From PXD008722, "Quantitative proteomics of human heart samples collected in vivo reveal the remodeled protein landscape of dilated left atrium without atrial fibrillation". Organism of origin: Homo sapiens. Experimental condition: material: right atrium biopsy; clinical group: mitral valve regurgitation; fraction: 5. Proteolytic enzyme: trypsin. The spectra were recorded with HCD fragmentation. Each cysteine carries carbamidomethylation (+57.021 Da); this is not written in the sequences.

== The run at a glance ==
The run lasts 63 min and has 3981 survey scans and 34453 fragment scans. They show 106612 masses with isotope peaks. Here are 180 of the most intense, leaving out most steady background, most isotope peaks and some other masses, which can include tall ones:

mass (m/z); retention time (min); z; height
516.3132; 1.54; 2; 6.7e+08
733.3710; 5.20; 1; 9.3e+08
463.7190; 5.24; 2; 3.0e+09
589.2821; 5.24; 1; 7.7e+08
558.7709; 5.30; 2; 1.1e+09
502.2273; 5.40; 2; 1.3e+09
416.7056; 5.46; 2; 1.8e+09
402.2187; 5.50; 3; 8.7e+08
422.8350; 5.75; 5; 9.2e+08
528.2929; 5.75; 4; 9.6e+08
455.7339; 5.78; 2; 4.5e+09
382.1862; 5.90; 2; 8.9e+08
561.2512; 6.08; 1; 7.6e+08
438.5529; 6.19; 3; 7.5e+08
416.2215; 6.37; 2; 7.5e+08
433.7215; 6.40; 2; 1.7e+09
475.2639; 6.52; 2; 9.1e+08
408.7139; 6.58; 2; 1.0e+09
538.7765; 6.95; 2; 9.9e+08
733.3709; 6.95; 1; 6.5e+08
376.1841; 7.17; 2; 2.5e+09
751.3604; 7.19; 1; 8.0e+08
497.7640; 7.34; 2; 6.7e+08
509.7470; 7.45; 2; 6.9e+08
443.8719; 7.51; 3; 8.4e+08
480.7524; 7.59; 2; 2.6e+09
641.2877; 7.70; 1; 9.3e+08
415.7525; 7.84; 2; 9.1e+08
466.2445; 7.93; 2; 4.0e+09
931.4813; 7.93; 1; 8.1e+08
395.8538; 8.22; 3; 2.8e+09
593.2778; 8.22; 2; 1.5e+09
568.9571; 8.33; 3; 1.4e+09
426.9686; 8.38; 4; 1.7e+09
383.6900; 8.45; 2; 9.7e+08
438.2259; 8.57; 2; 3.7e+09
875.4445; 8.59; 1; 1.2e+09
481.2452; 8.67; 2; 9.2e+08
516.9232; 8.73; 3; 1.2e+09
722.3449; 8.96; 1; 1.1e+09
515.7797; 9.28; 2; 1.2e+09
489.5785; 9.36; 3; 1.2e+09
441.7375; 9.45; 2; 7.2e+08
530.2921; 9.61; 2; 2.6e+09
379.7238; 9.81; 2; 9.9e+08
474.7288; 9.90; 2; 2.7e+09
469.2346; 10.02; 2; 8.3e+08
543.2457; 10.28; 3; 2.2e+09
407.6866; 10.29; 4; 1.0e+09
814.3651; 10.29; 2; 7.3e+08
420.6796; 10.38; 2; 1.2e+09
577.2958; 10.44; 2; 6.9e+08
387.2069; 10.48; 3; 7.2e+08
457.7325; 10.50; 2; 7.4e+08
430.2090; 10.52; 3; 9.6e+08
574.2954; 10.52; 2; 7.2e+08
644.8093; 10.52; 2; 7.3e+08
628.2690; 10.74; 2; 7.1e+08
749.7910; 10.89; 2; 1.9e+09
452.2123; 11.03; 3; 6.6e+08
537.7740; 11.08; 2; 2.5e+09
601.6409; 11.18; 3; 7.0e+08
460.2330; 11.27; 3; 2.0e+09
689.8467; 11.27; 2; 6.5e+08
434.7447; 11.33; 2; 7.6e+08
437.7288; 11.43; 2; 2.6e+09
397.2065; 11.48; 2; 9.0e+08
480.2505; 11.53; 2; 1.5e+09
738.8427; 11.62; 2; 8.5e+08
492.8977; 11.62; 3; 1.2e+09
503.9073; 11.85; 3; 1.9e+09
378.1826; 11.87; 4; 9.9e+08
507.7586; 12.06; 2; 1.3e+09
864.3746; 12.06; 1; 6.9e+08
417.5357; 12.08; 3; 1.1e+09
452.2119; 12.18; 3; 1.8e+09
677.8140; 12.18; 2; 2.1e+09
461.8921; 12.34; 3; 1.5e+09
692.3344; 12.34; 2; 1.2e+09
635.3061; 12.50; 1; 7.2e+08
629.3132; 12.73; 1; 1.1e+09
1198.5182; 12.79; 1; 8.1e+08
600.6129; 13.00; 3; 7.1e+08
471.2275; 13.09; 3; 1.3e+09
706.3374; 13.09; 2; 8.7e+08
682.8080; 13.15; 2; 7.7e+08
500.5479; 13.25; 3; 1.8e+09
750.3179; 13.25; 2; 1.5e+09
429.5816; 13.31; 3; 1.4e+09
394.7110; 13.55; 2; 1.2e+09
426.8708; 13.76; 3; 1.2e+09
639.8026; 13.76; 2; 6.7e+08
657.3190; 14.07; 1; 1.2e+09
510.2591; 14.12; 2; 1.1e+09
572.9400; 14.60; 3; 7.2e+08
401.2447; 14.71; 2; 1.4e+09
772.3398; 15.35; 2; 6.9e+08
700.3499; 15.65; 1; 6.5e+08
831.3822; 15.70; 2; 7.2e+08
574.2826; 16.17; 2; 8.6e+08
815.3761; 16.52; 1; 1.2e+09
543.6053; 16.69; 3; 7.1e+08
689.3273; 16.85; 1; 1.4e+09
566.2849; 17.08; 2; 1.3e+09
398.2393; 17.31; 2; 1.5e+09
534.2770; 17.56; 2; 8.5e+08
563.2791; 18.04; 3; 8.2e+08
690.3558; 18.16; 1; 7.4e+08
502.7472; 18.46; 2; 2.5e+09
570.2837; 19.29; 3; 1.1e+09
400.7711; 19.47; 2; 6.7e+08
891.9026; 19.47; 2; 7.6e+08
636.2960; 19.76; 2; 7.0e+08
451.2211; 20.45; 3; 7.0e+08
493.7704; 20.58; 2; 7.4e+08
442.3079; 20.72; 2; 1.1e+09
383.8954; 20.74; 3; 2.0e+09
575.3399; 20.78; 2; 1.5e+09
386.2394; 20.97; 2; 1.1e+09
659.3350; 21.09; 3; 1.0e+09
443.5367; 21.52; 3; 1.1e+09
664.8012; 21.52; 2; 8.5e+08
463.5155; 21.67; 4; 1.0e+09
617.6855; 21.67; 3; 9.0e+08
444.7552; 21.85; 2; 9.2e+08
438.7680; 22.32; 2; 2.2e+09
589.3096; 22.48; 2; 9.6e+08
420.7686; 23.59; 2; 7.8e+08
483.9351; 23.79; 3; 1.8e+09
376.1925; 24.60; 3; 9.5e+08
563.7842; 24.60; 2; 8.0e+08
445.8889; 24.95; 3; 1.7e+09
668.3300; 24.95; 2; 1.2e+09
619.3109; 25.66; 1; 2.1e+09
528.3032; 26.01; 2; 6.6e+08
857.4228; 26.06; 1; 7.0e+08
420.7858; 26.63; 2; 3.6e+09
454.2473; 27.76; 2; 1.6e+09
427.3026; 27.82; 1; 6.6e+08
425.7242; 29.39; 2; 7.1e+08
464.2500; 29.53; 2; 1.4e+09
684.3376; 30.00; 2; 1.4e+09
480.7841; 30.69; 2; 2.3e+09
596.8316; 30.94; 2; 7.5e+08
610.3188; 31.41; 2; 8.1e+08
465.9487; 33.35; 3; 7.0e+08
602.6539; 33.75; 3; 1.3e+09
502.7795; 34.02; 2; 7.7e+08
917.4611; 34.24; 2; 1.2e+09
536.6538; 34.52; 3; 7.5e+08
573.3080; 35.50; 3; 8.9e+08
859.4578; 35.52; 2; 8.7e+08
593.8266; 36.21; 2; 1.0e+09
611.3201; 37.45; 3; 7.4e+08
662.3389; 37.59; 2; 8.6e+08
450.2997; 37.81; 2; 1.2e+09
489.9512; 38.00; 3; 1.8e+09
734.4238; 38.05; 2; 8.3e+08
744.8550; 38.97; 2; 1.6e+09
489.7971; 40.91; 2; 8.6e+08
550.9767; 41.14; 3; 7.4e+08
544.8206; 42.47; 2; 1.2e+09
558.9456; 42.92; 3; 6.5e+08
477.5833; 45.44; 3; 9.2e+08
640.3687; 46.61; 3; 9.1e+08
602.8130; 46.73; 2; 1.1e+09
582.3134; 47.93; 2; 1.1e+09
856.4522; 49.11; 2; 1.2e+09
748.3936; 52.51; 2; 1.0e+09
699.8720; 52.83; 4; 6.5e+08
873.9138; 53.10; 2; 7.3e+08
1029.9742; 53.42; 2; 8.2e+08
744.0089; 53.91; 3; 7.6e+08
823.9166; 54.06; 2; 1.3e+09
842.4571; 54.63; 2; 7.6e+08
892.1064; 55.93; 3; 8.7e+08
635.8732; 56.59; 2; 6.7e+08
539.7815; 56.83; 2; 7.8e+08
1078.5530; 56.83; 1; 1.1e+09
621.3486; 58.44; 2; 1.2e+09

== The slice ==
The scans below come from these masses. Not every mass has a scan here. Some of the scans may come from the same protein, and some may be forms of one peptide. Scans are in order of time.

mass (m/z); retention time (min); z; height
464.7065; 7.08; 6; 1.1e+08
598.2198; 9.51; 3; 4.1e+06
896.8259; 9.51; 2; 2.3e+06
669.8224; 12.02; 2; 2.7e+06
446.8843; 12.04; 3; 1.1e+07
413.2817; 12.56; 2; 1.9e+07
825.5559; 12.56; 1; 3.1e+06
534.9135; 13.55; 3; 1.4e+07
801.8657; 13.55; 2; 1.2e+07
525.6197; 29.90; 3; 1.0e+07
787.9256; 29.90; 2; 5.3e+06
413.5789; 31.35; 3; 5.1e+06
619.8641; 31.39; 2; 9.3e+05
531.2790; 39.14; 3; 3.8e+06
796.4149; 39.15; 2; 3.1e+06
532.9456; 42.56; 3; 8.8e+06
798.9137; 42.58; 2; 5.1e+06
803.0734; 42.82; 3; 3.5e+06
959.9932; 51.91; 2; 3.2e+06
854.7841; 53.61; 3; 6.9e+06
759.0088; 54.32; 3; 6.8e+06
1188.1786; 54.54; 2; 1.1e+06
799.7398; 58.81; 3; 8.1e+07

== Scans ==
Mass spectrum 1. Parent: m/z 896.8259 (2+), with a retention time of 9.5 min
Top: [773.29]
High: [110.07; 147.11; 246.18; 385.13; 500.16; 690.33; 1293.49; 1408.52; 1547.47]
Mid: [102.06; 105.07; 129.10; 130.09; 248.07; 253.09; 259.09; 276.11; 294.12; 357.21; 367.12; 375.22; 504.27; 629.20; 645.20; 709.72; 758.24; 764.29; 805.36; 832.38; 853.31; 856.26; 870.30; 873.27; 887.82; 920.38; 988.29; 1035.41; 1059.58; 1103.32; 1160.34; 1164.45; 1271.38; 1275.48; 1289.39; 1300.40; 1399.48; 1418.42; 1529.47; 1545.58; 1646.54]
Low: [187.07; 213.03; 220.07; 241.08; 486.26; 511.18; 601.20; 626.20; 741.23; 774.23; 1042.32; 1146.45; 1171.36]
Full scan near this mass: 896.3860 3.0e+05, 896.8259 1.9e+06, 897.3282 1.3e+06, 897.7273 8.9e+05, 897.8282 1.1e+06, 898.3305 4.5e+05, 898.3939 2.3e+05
Ion assignments:
102.06,E immonium
110.07,H immonium
129.10,y1-H2O
130.09,y1-NH3
147.11,y1
187.07,int. GE
220.07,a2
241.08,int. EE-H2O
246.18,y2
248.07,b2
253.09,int. HD
259.09,int. EE
357.21,y3-H2O
367.12,b3-H2O
375.22,y3
385.13,b3
486.26,y4-H2O
500.16,b4
504.27,y4
511.18,int. HDEE
601.20,a5
629.20,b5
645.20,b11²⁺
690.33,y6
709.72,b12²⁺
758.24,b6
764.29,y13-H2O²⁺
773.29,y13²⁺
774.23,b13²⁺
805.36,y7
853.31,y14²⁺
873.27,b7
887.82,p-H2O²⁺
920.38,y8
988.29,b8
1035.41,y9
1103.32,b9
1146.45,y10-H2O
1160.34,b10
1164.45,y10
1271.38,b11-H2O
1275.48,y11-H2O
1289.39,b11
1293.49,y11
1408.52,y12
1418.42,b12
1529.47,b13-H2O
1545.58,y13
1547.47,b13
1646.54,b14
Match: SCHDEEDDDGEEEVK
Probability: 99%
Protein: Ryanodine receptor 2 (RYR2, Q92736)

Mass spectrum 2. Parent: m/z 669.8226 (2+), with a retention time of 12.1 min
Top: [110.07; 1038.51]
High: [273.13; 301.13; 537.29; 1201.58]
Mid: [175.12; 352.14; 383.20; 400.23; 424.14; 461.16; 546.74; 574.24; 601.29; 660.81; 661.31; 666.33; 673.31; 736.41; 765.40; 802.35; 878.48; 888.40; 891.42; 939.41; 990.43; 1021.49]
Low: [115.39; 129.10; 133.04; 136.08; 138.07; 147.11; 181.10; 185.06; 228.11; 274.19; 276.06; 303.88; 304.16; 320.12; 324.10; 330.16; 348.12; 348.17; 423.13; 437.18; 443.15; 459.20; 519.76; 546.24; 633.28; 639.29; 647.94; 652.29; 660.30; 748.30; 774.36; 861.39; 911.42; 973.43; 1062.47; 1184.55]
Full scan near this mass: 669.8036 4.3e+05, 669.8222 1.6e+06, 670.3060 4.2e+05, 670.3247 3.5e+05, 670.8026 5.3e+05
Ion assignments:
110.07,H immonium
133.04,C(cam) immonium
136.08,Y immonium
175.12,y1
273.13,a2
301.13,b2
324.10,int. YC
383.20,y6²⁺
400.23,y3
437.18,int. YCL
443.15,b3-H2O
461.16,b3
519.76,y8²⁺
537.29,y4
546.24,a4
574.24,b4
601.29,y9²⁺
660.81,p-H2O²⁺
661.31,p-NH3²⁺
666.33,y5
673.31,b5
765.40,y6
774.36,a6
802.35,b6
878.48,y7
911.42,a7
939.41,b7
1021.49,y8-NH3
1038.51,y8
1184.55,y9-NH3
1201.58,y9
Match: HYCLVEHPQR
Probability: 99%
Protein: Ryanodine receptor 2 (RYR2, Q92736)

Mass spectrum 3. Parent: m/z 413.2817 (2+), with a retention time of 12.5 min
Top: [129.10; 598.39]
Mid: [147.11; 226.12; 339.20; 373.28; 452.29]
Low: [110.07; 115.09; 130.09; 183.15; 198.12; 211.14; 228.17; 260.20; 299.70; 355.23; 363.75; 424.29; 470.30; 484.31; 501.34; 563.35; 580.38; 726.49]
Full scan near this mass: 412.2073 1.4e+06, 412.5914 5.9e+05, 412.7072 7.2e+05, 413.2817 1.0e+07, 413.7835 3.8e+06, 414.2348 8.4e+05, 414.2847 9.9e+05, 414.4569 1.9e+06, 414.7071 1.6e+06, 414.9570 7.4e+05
Ion assignments:
129.10,y1-H2O
130.09,y1-NH3
147.11,y1
211.14,b2-NH3
228.17,b2
260.20,y2
299.70,y5²⁺
339.20,int. PQL
355.23,y6-NH3²⁺
363.75,y6²⁺
373.28,y3
452.29,int. PQLL
484.31,y4-NH3
501.34,y4
598.39,y5
726.49,y6
Match: VKPQLLK
Probability: 99%
Protein: Ryanodine receptor 2 (RYR2, Q92736)

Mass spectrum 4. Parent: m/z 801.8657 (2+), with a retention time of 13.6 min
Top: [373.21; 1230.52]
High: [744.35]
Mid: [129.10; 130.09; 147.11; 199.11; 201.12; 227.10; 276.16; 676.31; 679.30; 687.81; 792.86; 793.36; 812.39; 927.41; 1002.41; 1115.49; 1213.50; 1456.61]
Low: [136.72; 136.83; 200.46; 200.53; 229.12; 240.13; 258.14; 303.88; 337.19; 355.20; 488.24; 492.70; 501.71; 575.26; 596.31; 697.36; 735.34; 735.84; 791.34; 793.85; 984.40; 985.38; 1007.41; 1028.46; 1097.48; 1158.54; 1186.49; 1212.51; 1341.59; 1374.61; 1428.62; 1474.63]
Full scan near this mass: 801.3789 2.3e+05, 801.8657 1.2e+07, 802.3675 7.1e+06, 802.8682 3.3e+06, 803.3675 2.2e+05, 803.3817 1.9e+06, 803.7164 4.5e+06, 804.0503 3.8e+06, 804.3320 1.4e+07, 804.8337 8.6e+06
Ion assignments:
129.10,y1-H2O
130.09,y1-NH3
147.11,y1
199.11,int. PE-CO
201.12,a2
227.10,int. PE
229.12,b2
258.14,y2-H2O
276.16,y2
355.20,y3-H2O
373.21,y3
488.24,y4
575.26,y5
596.31,b5
676.31,y6
679.30,y12-NH3²⁺
687.81,y12²⁺
697.36,b6
735.34,y13-H2O²⁺
735.84,y13-NH3²⁺
744.35,y13²⁺
791.34,y7
792.86,p-H2O²⁺
793.36,p-NH3²⁺
812.39,b7
927.41,b8
1007.41,y9
1028.46,b9
1097.48,b10-H2O
1115.49,b10
1212.51,b11-H2O
1213.50,b11-NH3
1230.52,b11
1374.61,y12
1428.62,a13
1456.61,b13
Match: DLPNRTDDTSDPEK
Probability: 99%
Protein: Ryanodine receptor 2 (RYR2, Q92736)

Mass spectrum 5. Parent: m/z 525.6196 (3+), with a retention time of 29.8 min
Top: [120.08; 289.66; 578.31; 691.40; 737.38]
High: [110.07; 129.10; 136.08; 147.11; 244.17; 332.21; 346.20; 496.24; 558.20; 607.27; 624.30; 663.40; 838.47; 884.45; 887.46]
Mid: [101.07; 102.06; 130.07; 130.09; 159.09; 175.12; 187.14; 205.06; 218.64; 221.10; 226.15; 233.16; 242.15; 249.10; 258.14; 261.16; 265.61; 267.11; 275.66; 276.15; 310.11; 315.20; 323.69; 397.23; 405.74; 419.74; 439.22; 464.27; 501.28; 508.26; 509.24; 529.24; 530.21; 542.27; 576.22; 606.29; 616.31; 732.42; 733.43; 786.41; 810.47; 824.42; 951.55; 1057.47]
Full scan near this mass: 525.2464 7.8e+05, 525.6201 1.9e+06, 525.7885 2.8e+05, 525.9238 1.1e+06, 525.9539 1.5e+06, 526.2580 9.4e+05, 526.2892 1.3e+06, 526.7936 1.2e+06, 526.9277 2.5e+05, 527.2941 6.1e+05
Ion assignments:
101.07,Q immonium
102.06,E immonium
110.07,H immonium
120.08,F immonium
129.10,y1-H2O
130.09,y1-NH3
136.08,Y immonium
147.11,y1
233.16,int. LF-CO
242.15,int. LQ
258.14,y2-H2O
261.16,int. LF
276.15,y2
289.66,b5²⁺
346.20,b6²⁺
419.74,b7²⁺
439.22,y3
464.27,b4
496.24,y4
578.31,b5
606.29,y5-H2O
607.27,y5-NH3
624.30,y5
663.40,a6
691.40,b6
737.38,y6
810.47,a7
838.47,b7
884.45,y7
951.55,b8
Match: HRAVNLFLQGYEK
Probability: 99%
Protein: Ryanodine receptor 2 (RYR2, Q92736)

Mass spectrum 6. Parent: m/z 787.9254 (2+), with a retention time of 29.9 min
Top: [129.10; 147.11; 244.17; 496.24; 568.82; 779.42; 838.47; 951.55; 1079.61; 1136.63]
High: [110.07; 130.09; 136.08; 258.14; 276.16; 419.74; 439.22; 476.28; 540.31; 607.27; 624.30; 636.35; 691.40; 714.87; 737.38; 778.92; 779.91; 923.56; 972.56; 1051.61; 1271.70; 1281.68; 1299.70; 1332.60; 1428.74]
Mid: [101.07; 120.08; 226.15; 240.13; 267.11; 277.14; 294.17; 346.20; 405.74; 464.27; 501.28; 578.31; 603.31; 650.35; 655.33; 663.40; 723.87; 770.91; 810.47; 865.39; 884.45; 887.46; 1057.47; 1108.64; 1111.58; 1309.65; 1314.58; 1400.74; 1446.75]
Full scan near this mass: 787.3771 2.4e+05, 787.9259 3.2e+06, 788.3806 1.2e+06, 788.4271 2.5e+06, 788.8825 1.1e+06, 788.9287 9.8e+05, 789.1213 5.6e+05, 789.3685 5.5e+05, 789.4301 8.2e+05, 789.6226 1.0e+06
The same neutral mass as scan 5, at another charge and at about the same time. Shared peaks include scan 5's b8, y1, y2, y3, y4, y5, y6 and y7.
Ion assignments:
101.07,Q immonium
110.07,H immonium
120.08,F immonium
129.10,y1-H2O
130.09,y1-NH3
136.08,Y immonium
147.11,y1
258.14,y2-H2O
276.16,y2
277.14,b2-NH3
294.17,b2
346.20,b6²⁺
419.74,b7²⁺
439.22,y3
464.27,b4
476.28,b8²⁺
496.24,y4
540.31,b9²⁺
568.82,b10²⁺
578.31,b5
607.27,y5-NH3
624.30,y5
650.35,b11²⁺
663.40,a6
691.40,b6
714.87,b12²⁺
737.38,y6
778.92,p-H2O²⁺
810.47,a7
838.47,b7
884.45,y7
923.56,a8
951.55,b8
1051.61,a9
1079.61,b9
1108.64,a10
1111.58,y9
1136.63,b10
1271.70,a11
1281.68,y11
1299.70,b11
1400.74,a12
1428.74,b12
Match: HRAVNLFLQGYEK
Probability: 99%
Protein: Ryanodine receptor 2 (RYR2, Q92736)

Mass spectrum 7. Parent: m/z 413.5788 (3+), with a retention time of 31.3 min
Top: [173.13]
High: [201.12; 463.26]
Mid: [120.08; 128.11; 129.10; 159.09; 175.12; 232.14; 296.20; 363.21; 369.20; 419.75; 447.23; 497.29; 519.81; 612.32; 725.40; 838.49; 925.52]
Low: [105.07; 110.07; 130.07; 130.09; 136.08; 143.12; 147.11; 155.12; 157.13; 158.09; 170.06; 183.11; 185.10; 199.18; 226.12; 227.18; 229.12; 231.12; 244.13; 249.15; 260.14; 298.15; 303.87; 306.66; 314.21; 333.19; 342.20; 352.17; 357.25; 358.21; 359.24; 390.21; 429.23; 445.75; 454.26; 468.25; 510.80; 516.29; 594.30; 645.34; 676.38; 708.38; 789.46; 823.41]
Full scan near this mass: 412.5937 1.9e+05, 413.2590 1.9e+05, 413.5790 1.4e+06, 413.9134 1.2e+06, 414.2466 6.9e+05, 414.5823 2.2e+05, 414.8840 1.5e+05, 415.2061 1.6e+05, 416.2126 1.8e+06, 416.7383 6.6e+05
Ion assignments:
110.07,H immonium
158.09,y1-NH3
173.13,a2
175.12,y1
183.11,b2-H2O
185.10,y3²⁺
199.18,int. II-CO
201.12,b2
227.18,int. II
229.12,int. LD
232.14,y2
244.13,int. DK
249.15,y4²⁺
296.20,b3-H2O
306.66,y5²⁺
314.21,b3
342.20,int. LLD
352.17,y3-NH3
363.21,y6²⁺
369.20,y3
419.75,y7²⁺
429.23,int. SLLD
454.26,y8-H2O²⁺
463.26,y8²⁺
497.29,y4
510.80,y9-H2O²⁺
519.81,y9²⁺
612.32,y5
708.38,y6-NH3
725.40,y6
838.49,y7
925.52,y8
Match: SIISLLDKHGR
Probability: 99%
Protein: Ryanodine receptor 2 (RYR2, Q92736) (or a close relative)

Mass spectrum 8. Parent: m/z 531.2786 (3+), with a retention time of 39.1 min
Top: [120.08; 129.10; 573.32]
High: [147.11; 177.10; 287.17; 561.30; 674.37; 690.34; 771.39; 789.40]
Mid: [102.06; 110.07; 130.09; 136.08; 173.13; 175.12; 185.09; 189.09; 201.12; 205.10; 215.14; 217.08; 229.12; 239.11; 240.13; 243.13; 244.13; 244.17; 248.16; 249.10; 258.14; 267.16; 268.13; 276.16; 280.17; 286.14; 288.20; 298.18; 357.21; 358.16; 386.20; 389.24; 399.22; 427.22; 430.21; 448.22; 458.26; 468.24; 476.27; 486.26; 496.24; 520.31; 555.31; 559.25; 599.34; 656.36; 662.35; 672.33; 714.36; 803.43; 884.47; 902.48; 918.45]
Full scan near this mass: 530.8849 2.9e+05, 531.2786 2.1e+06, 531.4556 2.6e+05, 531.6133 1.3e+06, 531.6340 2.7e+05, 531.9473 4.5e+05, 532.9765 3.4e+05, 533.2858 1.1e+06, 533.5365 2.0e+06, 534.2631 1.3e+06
Ion assignments:
102.06,E immonium
120.08,F immonium
129.10,y1-H2O
130.09,y1-NH3
147.11,y1
173.13,int. SI-CO
177.10,a2
185.09,int. PS
189.09,int. DT-CO
201.12,int. SI
205.10,b2
215.14,int. LE-CO
217.08,int. DT
229.12,int. DL
243.13,int. LE
244.13,int. KD
258.14,y2-H2O
268.13,int. TPS-H2O
276.16,y2
280.17,int. PSI-H2O
286.14,int. TPS
287.17,y5²⁺
298.18,int. PSI
357.21,int. KDL
358.16,int. DLE
386.20,y7-H2O²⁺
389.24,y3
399.22,int. TPSI
427.22,int. LDTP
430.21,b4-H2O
448.22,b4
458.26,y4-H2O
476.27,y4
486.26,int. KDLE
555.31,y5-H2O
561.30,b5
573.32,y5
656.36,y6-H2O
662.35,a6
672.33,b6-H2O
674.37,y6
690.34,b6
771.39,y7-H2O
789.40,y7
803.43,b7
884.47,y8-H2O
902.48,y8
918.45,b8
Match: GFKDLELDTPSIEK
Probability: 99%
Protein: Ryanodine receptor 2 (RYR2, Q92736)

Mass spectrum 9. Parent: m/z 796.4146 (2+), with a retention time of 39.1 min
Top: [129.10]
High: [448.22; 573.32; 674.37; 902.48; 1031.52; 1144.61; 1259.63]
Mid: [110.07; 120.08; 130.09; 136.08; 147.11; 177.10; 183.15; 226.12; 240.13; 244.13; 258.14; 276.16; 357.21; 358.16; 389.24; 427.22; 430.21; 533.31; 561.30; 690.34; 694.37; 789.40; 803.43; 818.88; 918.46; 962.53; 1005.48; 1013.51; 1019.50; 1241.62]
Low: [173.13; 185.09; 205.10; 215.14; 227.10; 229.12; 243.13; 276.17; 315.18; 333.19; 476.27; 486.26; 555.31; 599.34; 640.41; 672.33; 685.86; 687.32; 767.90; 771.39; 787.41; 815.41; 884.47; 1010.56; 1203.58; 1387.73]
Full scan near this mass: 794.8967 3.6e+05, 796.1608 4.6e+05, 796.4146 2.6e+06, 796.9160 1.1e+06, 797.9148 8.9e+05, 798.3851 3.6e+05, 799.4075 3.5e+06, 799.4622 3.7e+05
Same neutral mass as scan 8, at another charge and at about the same time. Shared peaks include scan 8's y1, y2, y3, y4, y5, y6, y7 and y8.
Ion assignments:
120.08,F immonium
129.10,y1-H2O
130.09,y1-NH3
147.11,y1
177.10,a2
185.09,int. PS
205.10,b2
215.14,int. LE-CO
229.12,int. DL
243.13,int. LE
244.13,int. KD
258.14,y2-H2O
276.16,y2
276.17,int. FK
315.18,b3-H2O
333.19,b3
357.21,int. KDL
358.16,int. DLE
389.24,y3
427.22,int. LDTP
430.21,b4-H2O
448.22,b4
476.27,y4
486.26,int. KDLE
533.31,a5
555.31,y5-H2O
561.30,b5
573.32,y5
672.33,b6-H2O
674.37,y6
685.86,y12-NH3²⁺
690.34,b6
694.37,y12²⁺
767.90,y13²⁺
771.39,y7-H2O
787.41,p-H2O²⁺
789.40,y7
803.43,b7
884.47,y8-H2O
902.48,y8
918.46,b8
1013.51,y9-H2O
1019.50,b9
1031.52,y9
1144.61,y10
1203.58,b11
1241.62,y11-H2O
1259.63,y11
1387.73,y12
Match: GFKDLELDTPSIEK
Probability: 99%
Protein: Ryanodine receptor 2 (RYR2, Q92736)

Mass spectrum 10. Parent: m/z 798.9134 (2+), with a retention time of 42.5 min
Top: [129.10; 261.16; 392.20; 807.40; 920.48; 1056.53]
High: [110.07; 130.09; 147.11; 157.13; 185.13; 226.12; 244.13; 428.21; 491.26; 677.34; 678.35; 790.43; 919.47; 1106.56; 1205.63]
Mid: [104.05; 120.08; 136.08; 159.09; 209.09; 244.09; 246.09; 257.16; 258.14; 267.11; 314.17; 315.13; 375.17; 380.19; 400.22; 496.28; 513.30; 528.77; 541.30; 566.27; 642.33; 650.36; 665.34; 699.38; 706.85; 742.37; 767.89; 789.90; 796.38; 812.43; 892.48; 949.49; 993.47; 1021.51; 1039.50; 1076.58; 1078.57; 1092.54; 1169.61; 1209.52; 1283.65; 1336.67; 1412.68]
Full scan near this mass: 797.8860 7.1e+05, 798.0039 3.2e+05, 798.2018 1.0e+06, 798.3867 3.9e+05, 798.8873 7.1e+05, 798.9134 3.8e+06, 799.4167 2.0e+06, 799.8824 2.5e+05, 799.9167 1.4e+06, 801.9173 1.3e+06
Ion assignments:
104.05,M immonium
110.07,H immonium
129.10,y1-H2O
130.09,y1-NH3
147.11,y1
157.13,a2
159.09,W immonium
185.13,b2
244.09,int. EN
244.13,y2-NH3
246.09,int. MN
261.16,y2
267.11,int. HE
314.17,b3
315.13,int. AEN
375.17,y3-NH3
380.19,int. IHE
392.20,y3
400.22,a4
428.21,b4
491.26,y4
513.30,a5
528.77,y8²⁺
541.30,b5
566.27,int. HELW
642.33,y10²⁺
650.36,a6
677.34,y5
678.35,b6
706.85,y11²⁺
742.37,y12²⁺
789.90,p-H2O²⁺
790.43,y6
807.40,b7
919.47,y7
920.48,b8
1039.50,y8-NH3
1056.53,y8
1078.57,a9
1106.56,b9
1169.61,y9
1205.63,b10
1283.65,y10
1336.67,b11
Match: LAENIHELWVMNK
Probability: 99%
Protein: Ryanodine receptor 2 (RYR2, Q92736)

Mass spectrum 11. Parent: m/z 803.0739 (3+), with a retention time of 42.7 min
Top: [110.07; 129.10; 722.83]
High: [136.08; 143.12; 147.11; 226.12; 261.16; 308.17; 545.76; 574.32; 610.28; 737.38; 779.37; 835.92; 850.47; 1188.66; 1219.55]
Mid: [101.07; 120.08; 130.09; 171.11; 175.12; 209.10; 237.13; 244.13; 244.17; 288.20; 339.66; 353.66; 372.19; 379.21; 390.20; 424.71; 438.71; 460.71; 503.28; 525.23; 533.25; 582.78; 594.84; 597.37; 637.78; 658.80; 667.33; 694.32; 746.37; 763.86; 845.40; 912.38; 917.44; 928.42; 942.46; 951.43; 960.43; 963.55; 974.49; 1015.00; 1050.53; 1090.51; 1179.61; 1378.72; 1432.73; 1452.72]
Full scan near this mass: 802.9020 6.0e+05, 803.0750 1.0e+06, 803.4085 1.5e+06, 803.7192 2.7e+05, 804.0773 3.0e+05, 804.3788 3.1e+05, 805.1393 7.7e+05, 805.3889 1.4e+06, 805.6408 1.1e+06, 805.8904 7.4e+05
Ion assignments:
101.07,Q immonium
110.07,H immonium
129.10,y1-H2O
130.09,y1-NH3
136.08,Y immonium
143.12,a2
147.11,y1
171.11,b2
209.10,int. AH
226.12,int. PQ
237.13,int. HV
244.13,y2-NH3
261.16,y2
308.17,b3
372.19,y3-H2O
379.21,b4
390.20,y3
438.71,b8²⁺
503.28,y4
545.76,b10²⁺
574.32,y5
594.84,y10²⁺
610.28,b11²⁺
658.80,b12²⁺
722.83,b13²⁺
737.38,y6
746.37,y19³⁺
779.37,b14²⁺
835.92,b15²⁺
850.47,y7
917.44,b16²⁺
963.55,y8
1015.00,y17²⁺
1050.53,y18²⁺
1090.51,b10
1188.66,y10
1219.55,b11
1432.73,y12
Match: VAHALCSHVDEPQLLYAIENK
Probability: 99%
Protein: Ryanodine receptor 2 (RYR2, Q92736)

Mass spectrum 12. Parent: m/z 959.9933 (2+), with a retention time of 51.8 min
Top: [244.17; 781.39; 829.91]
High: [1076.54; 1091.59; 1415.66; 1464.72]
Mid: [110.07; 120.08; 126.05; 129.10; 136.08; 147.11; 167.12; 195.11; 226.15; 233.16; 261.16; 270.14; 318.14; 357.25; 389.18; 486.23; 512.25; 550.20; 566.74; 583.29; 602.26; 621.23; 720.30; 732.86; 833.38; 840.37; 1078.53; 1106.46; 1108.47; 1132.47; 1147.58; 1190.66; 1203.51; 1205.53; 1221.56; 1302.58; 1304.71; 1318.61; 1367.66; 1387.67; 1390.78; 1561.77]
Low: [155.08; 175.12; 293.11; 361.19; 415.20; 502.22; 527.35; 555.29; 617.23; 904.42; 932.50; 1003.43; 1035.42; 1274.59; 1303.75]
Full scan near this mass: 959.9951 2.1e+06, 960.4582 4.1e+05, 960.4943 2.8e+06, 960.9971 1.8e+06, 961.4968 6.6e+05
Ion assignments:
120.08,F immonium
129.10,y1-H2O
136.08,Y immonium
147.11,y1
155.08,int. PG
167.12,int. PP-CO
195.11,int. PP
226.15,y2-H2O
233.16,a2
244.17,y2
261.16,b2
293.11,int. YE
318.14,int. PGY
357.25,y3
389.18,int. PGYA
415.20,int. PPGY
486.23,int. PPGYA
512.25,int. PPPGY
527.35,y5
550.20,int. PCYE
583.29,int. PPPGYA
621.23,int. PCYEA
720.30,int. PCYEAV
732.86,y13²⁺
781.39,y14²⁺
829.91,y15²⁺
1076.54,y9
1147.58,y10
1367.66,y12
1464.72,y13
1561.77,y14
Match: FLPPPGYAPCYEAVLPK
Probability: 99%
Protein: Ryanodine receptor 2 (RYR2, Q92736)

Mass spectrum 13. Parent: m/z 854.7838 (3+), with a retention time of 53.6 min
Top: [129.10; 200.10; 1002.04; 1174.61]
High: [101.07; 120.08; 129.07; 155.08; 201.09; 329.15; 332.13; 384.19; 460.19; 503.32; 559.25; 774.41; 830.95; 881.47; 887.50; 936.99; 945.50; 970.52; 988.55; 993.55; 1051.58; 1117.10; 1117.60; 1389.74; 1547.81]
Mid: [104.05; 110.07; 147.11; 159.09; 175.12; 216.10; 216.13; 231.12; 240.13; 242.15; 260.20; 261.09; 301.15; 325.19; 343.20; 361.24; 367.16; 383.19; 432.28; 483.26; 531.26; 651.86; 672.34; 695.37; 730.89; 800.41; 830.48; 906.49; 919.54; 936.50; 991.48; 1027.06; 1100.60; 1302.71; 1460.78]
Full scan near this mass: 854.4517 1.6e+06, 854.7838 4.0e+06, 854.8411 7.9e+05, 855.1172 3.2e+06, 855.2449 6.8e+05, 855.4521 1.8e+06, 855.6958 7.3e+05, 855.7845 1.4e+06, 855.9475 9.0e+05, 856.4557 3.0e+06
Ion assignments:
101.07,a2
104.05,M immonium
129.07,b2
129.10,y1-H2O
147.11,y1
155.08,int. GP
200.10,b3
201.09,int. AE
216.13,int. SK
231.12,int. MV
242.15,int. LQ
260.20,y2
261.09,int. EM
301.15,a4
325.19,int. LQT-H2O
329.15,b4
332.13,int. AEM
343.20,int. LQT
361.24,y3
432.28,y4
460.19,b5
503.32,y5
531.26,a6
559.25,b6
651.86,y13²⁺
672.34,b7
695.37,y14²⁺
730.89,y15²⁺
774.41,y16²⁺
830.48,y8
830.95,y17²⁺
881.47,y18²⁺
887.50,y9
936.50,y19-H2O²⁺
936.99,y19-NH3²⁺
945.50,y19²⁺
988.55,y10
1002.04,y20²⁺
1051.58,y21²⁺
1117.10,y22²⁺
1117.60,y11
1174.61,y12
1302.71,y13
1389.74,y14
1460.78,y15
1547.81,y16
Match: GAAEMVLQTISASKGETGPMVAATLK picked at isotope +1
Probability: 99%
Protein: Ryanodine receptor 2 (RYR2, Q92736)

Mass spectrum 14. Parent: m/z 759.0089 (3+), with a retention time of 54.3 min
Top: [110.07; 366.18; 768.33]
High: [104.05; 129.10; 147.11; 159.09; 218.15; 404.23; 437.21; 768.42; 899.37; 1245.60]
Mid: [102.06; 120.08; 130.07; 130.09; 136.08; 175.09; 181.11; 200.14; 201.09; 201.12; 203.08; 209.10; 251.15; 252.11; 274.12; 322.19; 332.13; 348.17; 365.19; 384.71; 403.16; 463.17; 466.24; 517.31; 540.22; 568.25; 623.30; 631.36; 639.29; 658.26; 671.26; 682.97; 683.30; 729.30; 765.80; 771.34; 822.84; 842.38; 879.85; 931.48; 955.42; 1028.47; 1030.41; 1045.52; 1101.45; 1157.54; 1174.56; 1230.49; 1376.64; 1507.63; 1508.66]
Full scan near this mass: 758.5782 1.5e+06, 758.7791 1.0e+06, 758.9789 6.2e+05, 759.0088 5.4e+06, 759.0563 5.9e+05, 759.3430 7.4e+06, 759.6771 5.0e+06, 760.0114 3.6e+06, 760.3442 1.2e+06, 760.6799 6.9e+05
Ion assignments:
102.06,E immonium
104.05,M immonium
110.07,H immonium
129.10,y1-H2O
130.09,y1-NH3
136.08,Y immonium
147.11,y1
159.09,W immonium
175.09,int. AM-CO
181.11,int. HA-CO
200.14,y2-H2O
201.09,int. AE
201.12,a2
203.08,int. AM
209.10,int. HA
218.15,y2
251.15,int. LH
252.11,int. HN
274.12,int. AMA
322.19,int. LHA
332.13,int. MAE
348.17,b3-H2O
365.19,int. HNI
366.18,b3
384.71,y6²⁺
403.16,int. AMAE
404.23,y3
437.21,b4
463.17,int. MAEM
466.24,y7²⁺
517.31,y4
568.25,b5
623.30,y10²⁺
631.36,y5
639.29,b6
682.97,y17³⁺
683.30,y17³⁺ isotope
768.33,b7
768.42,y6
822.84,b14²⁺
879.85,b15²⁺
899.37,b8
931.48,y7
955.42,y16²⁺
1030.41,b9
1045.52,y8
1101.45,b10
1157.54,y9-NH3
1174.56,y9
1230.49,b11
1245.60,y10
1376.64,y11
Match: DLHAMAEMMAENYHNIWAK
Probability: 99%
Protein: Ryanodine receptor 2 (RYR2, Q92736)

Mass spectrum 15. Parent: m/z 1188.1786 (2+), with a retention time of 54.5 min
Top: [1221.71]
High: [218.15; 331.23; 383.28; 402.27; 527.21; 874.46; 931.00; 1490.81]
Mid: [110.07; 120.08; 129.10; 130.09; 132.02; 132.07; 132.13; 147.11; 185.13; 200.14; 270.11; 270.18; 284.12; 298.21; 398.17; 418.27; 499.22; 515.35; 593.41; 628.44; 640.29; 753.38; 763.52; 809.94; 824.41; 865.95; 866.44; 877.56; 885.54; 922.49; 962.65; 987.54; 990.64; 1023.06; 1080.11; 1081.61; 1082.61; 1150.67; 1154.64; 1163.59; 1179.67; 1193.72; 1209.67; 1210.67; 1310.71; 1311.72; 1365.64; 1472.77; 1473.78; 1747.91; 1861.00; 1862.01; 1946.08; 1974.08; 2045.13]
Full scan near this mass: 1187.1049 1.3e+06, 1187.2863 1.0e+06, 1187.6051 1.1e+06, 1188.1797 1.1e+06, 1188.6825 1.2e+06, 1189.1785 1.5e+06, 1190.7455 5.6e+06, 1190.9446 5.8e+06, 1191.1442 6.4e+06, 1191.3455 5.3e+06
Ion assignments:
129.10,y1-H2O
130.09,y1-NH3
147.11,y1
185.13,int. IA
200.14,y2-H2O
218.15,y2
270.11,int. PGD
298.21,int. LIA
331.23,y3
383.28,b3
398.17,int. PGDQ
402.27,y4
515.35,y5
527.21,int. PGDQE
593.41,b5
628.44,y6
640.29,int. PGDQEL
763.52,b7
809.94,b15²⁺
865.95,b16-NH3²⁺
874.46,b16²⁺
877.56,b8
885.54,y8
922.49,b17-NH3²⁺
931.00,b17²⁺
962.65,a9
987.54,b18²⁺
990.64,b9
1023.06,b19²⁺
1150.67,b10
1154.64,y11
1193.72,a11
1221.71,b11
1473.78,b14-NH3
1490.81,b14
1747.91,b16
1861.00,b17
1862.01,b17 isotope
1946.08,a18
1974.08,b18
2045.13,b19
Match: RLLPIGLNICAPGDQELIALAK
Probability: 99%
Protein: Ryanodine receptor 2 (RYR2, Q92736)

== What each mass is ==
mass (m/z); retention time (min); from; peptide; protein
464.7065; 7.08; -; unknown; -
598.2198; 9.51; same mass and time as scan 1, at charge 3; SCHDEEDDDGEEEVK; RYR2
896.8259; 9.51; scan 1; SCHDEEDDDGEEEVK; RYR2
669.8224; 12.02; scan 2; HYCLVEHPQR; RYR2
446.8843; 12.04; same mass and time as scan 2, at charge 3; HYCLVEHPQR; RYR2
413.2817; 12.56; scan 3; VKPQLLK; RYR2
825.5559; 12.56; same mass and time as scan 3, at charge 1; VKPQLLK; RYR2
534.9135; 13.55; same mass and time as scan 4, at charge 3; DLPNRTDDTSDPEK; RYR2
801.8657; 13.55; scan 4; DLPNRTDDTSDPEK; RYR2
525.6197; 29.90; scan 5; HRAVNLFLQGYEK; RYR2
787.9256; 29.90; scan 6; HRAVNLFLQGYEK; RYR2
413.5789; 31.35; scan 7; SIISLLDKHGR; RYR2 (or a close relative)
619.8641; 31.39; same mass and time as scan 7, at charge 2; SIISLLDKHGR; RYR2 (or a close relative)
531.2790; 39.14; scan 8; GFKDLELDTPSIEK; RYR2
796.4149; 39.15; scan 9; GFKDLELDTPSIEK; RYR2
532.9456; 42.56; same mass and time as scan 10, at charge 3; LAENIHELWVMNK; RYR2
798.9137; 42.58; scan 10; LAENIHELWVMNK; RYR2
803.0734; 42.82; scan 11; VAHALCSHVDEPQLLYAIENK; RYR2
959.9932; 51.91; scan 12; FLPPPGYAPCYEAVLPK; RYR2
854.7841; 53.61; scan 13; GAAEMVLQTISASKGETGPMVAATLK picked at isotope +1; RYR2
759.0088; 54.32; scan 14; DLHAMAEMMAENYHNIWAK; RYR2
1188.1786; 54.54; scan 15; RLLPIGLNICAPGDQELIALAK; RYR2
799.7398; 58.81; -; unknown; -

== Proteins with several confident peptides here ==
- Scans 1, 2, 3, 4, 5, 6, 7, 8, 9, 10, 11, 12, 13, 14 and 15: 13 peptides of Ryanodine receptor 2 (RYR2, Q92736). These scans cover residues 596-606, 813-829, 885-897, 1672-1692, 2836-2854, 2906-2919, 3310-3316, 3472-3493, 3533-3546, 3572-3581, 3614-3626, 3698-3712 and 3735-3760 of its 4967 residues. 1 of the peptides could also come from a close relative.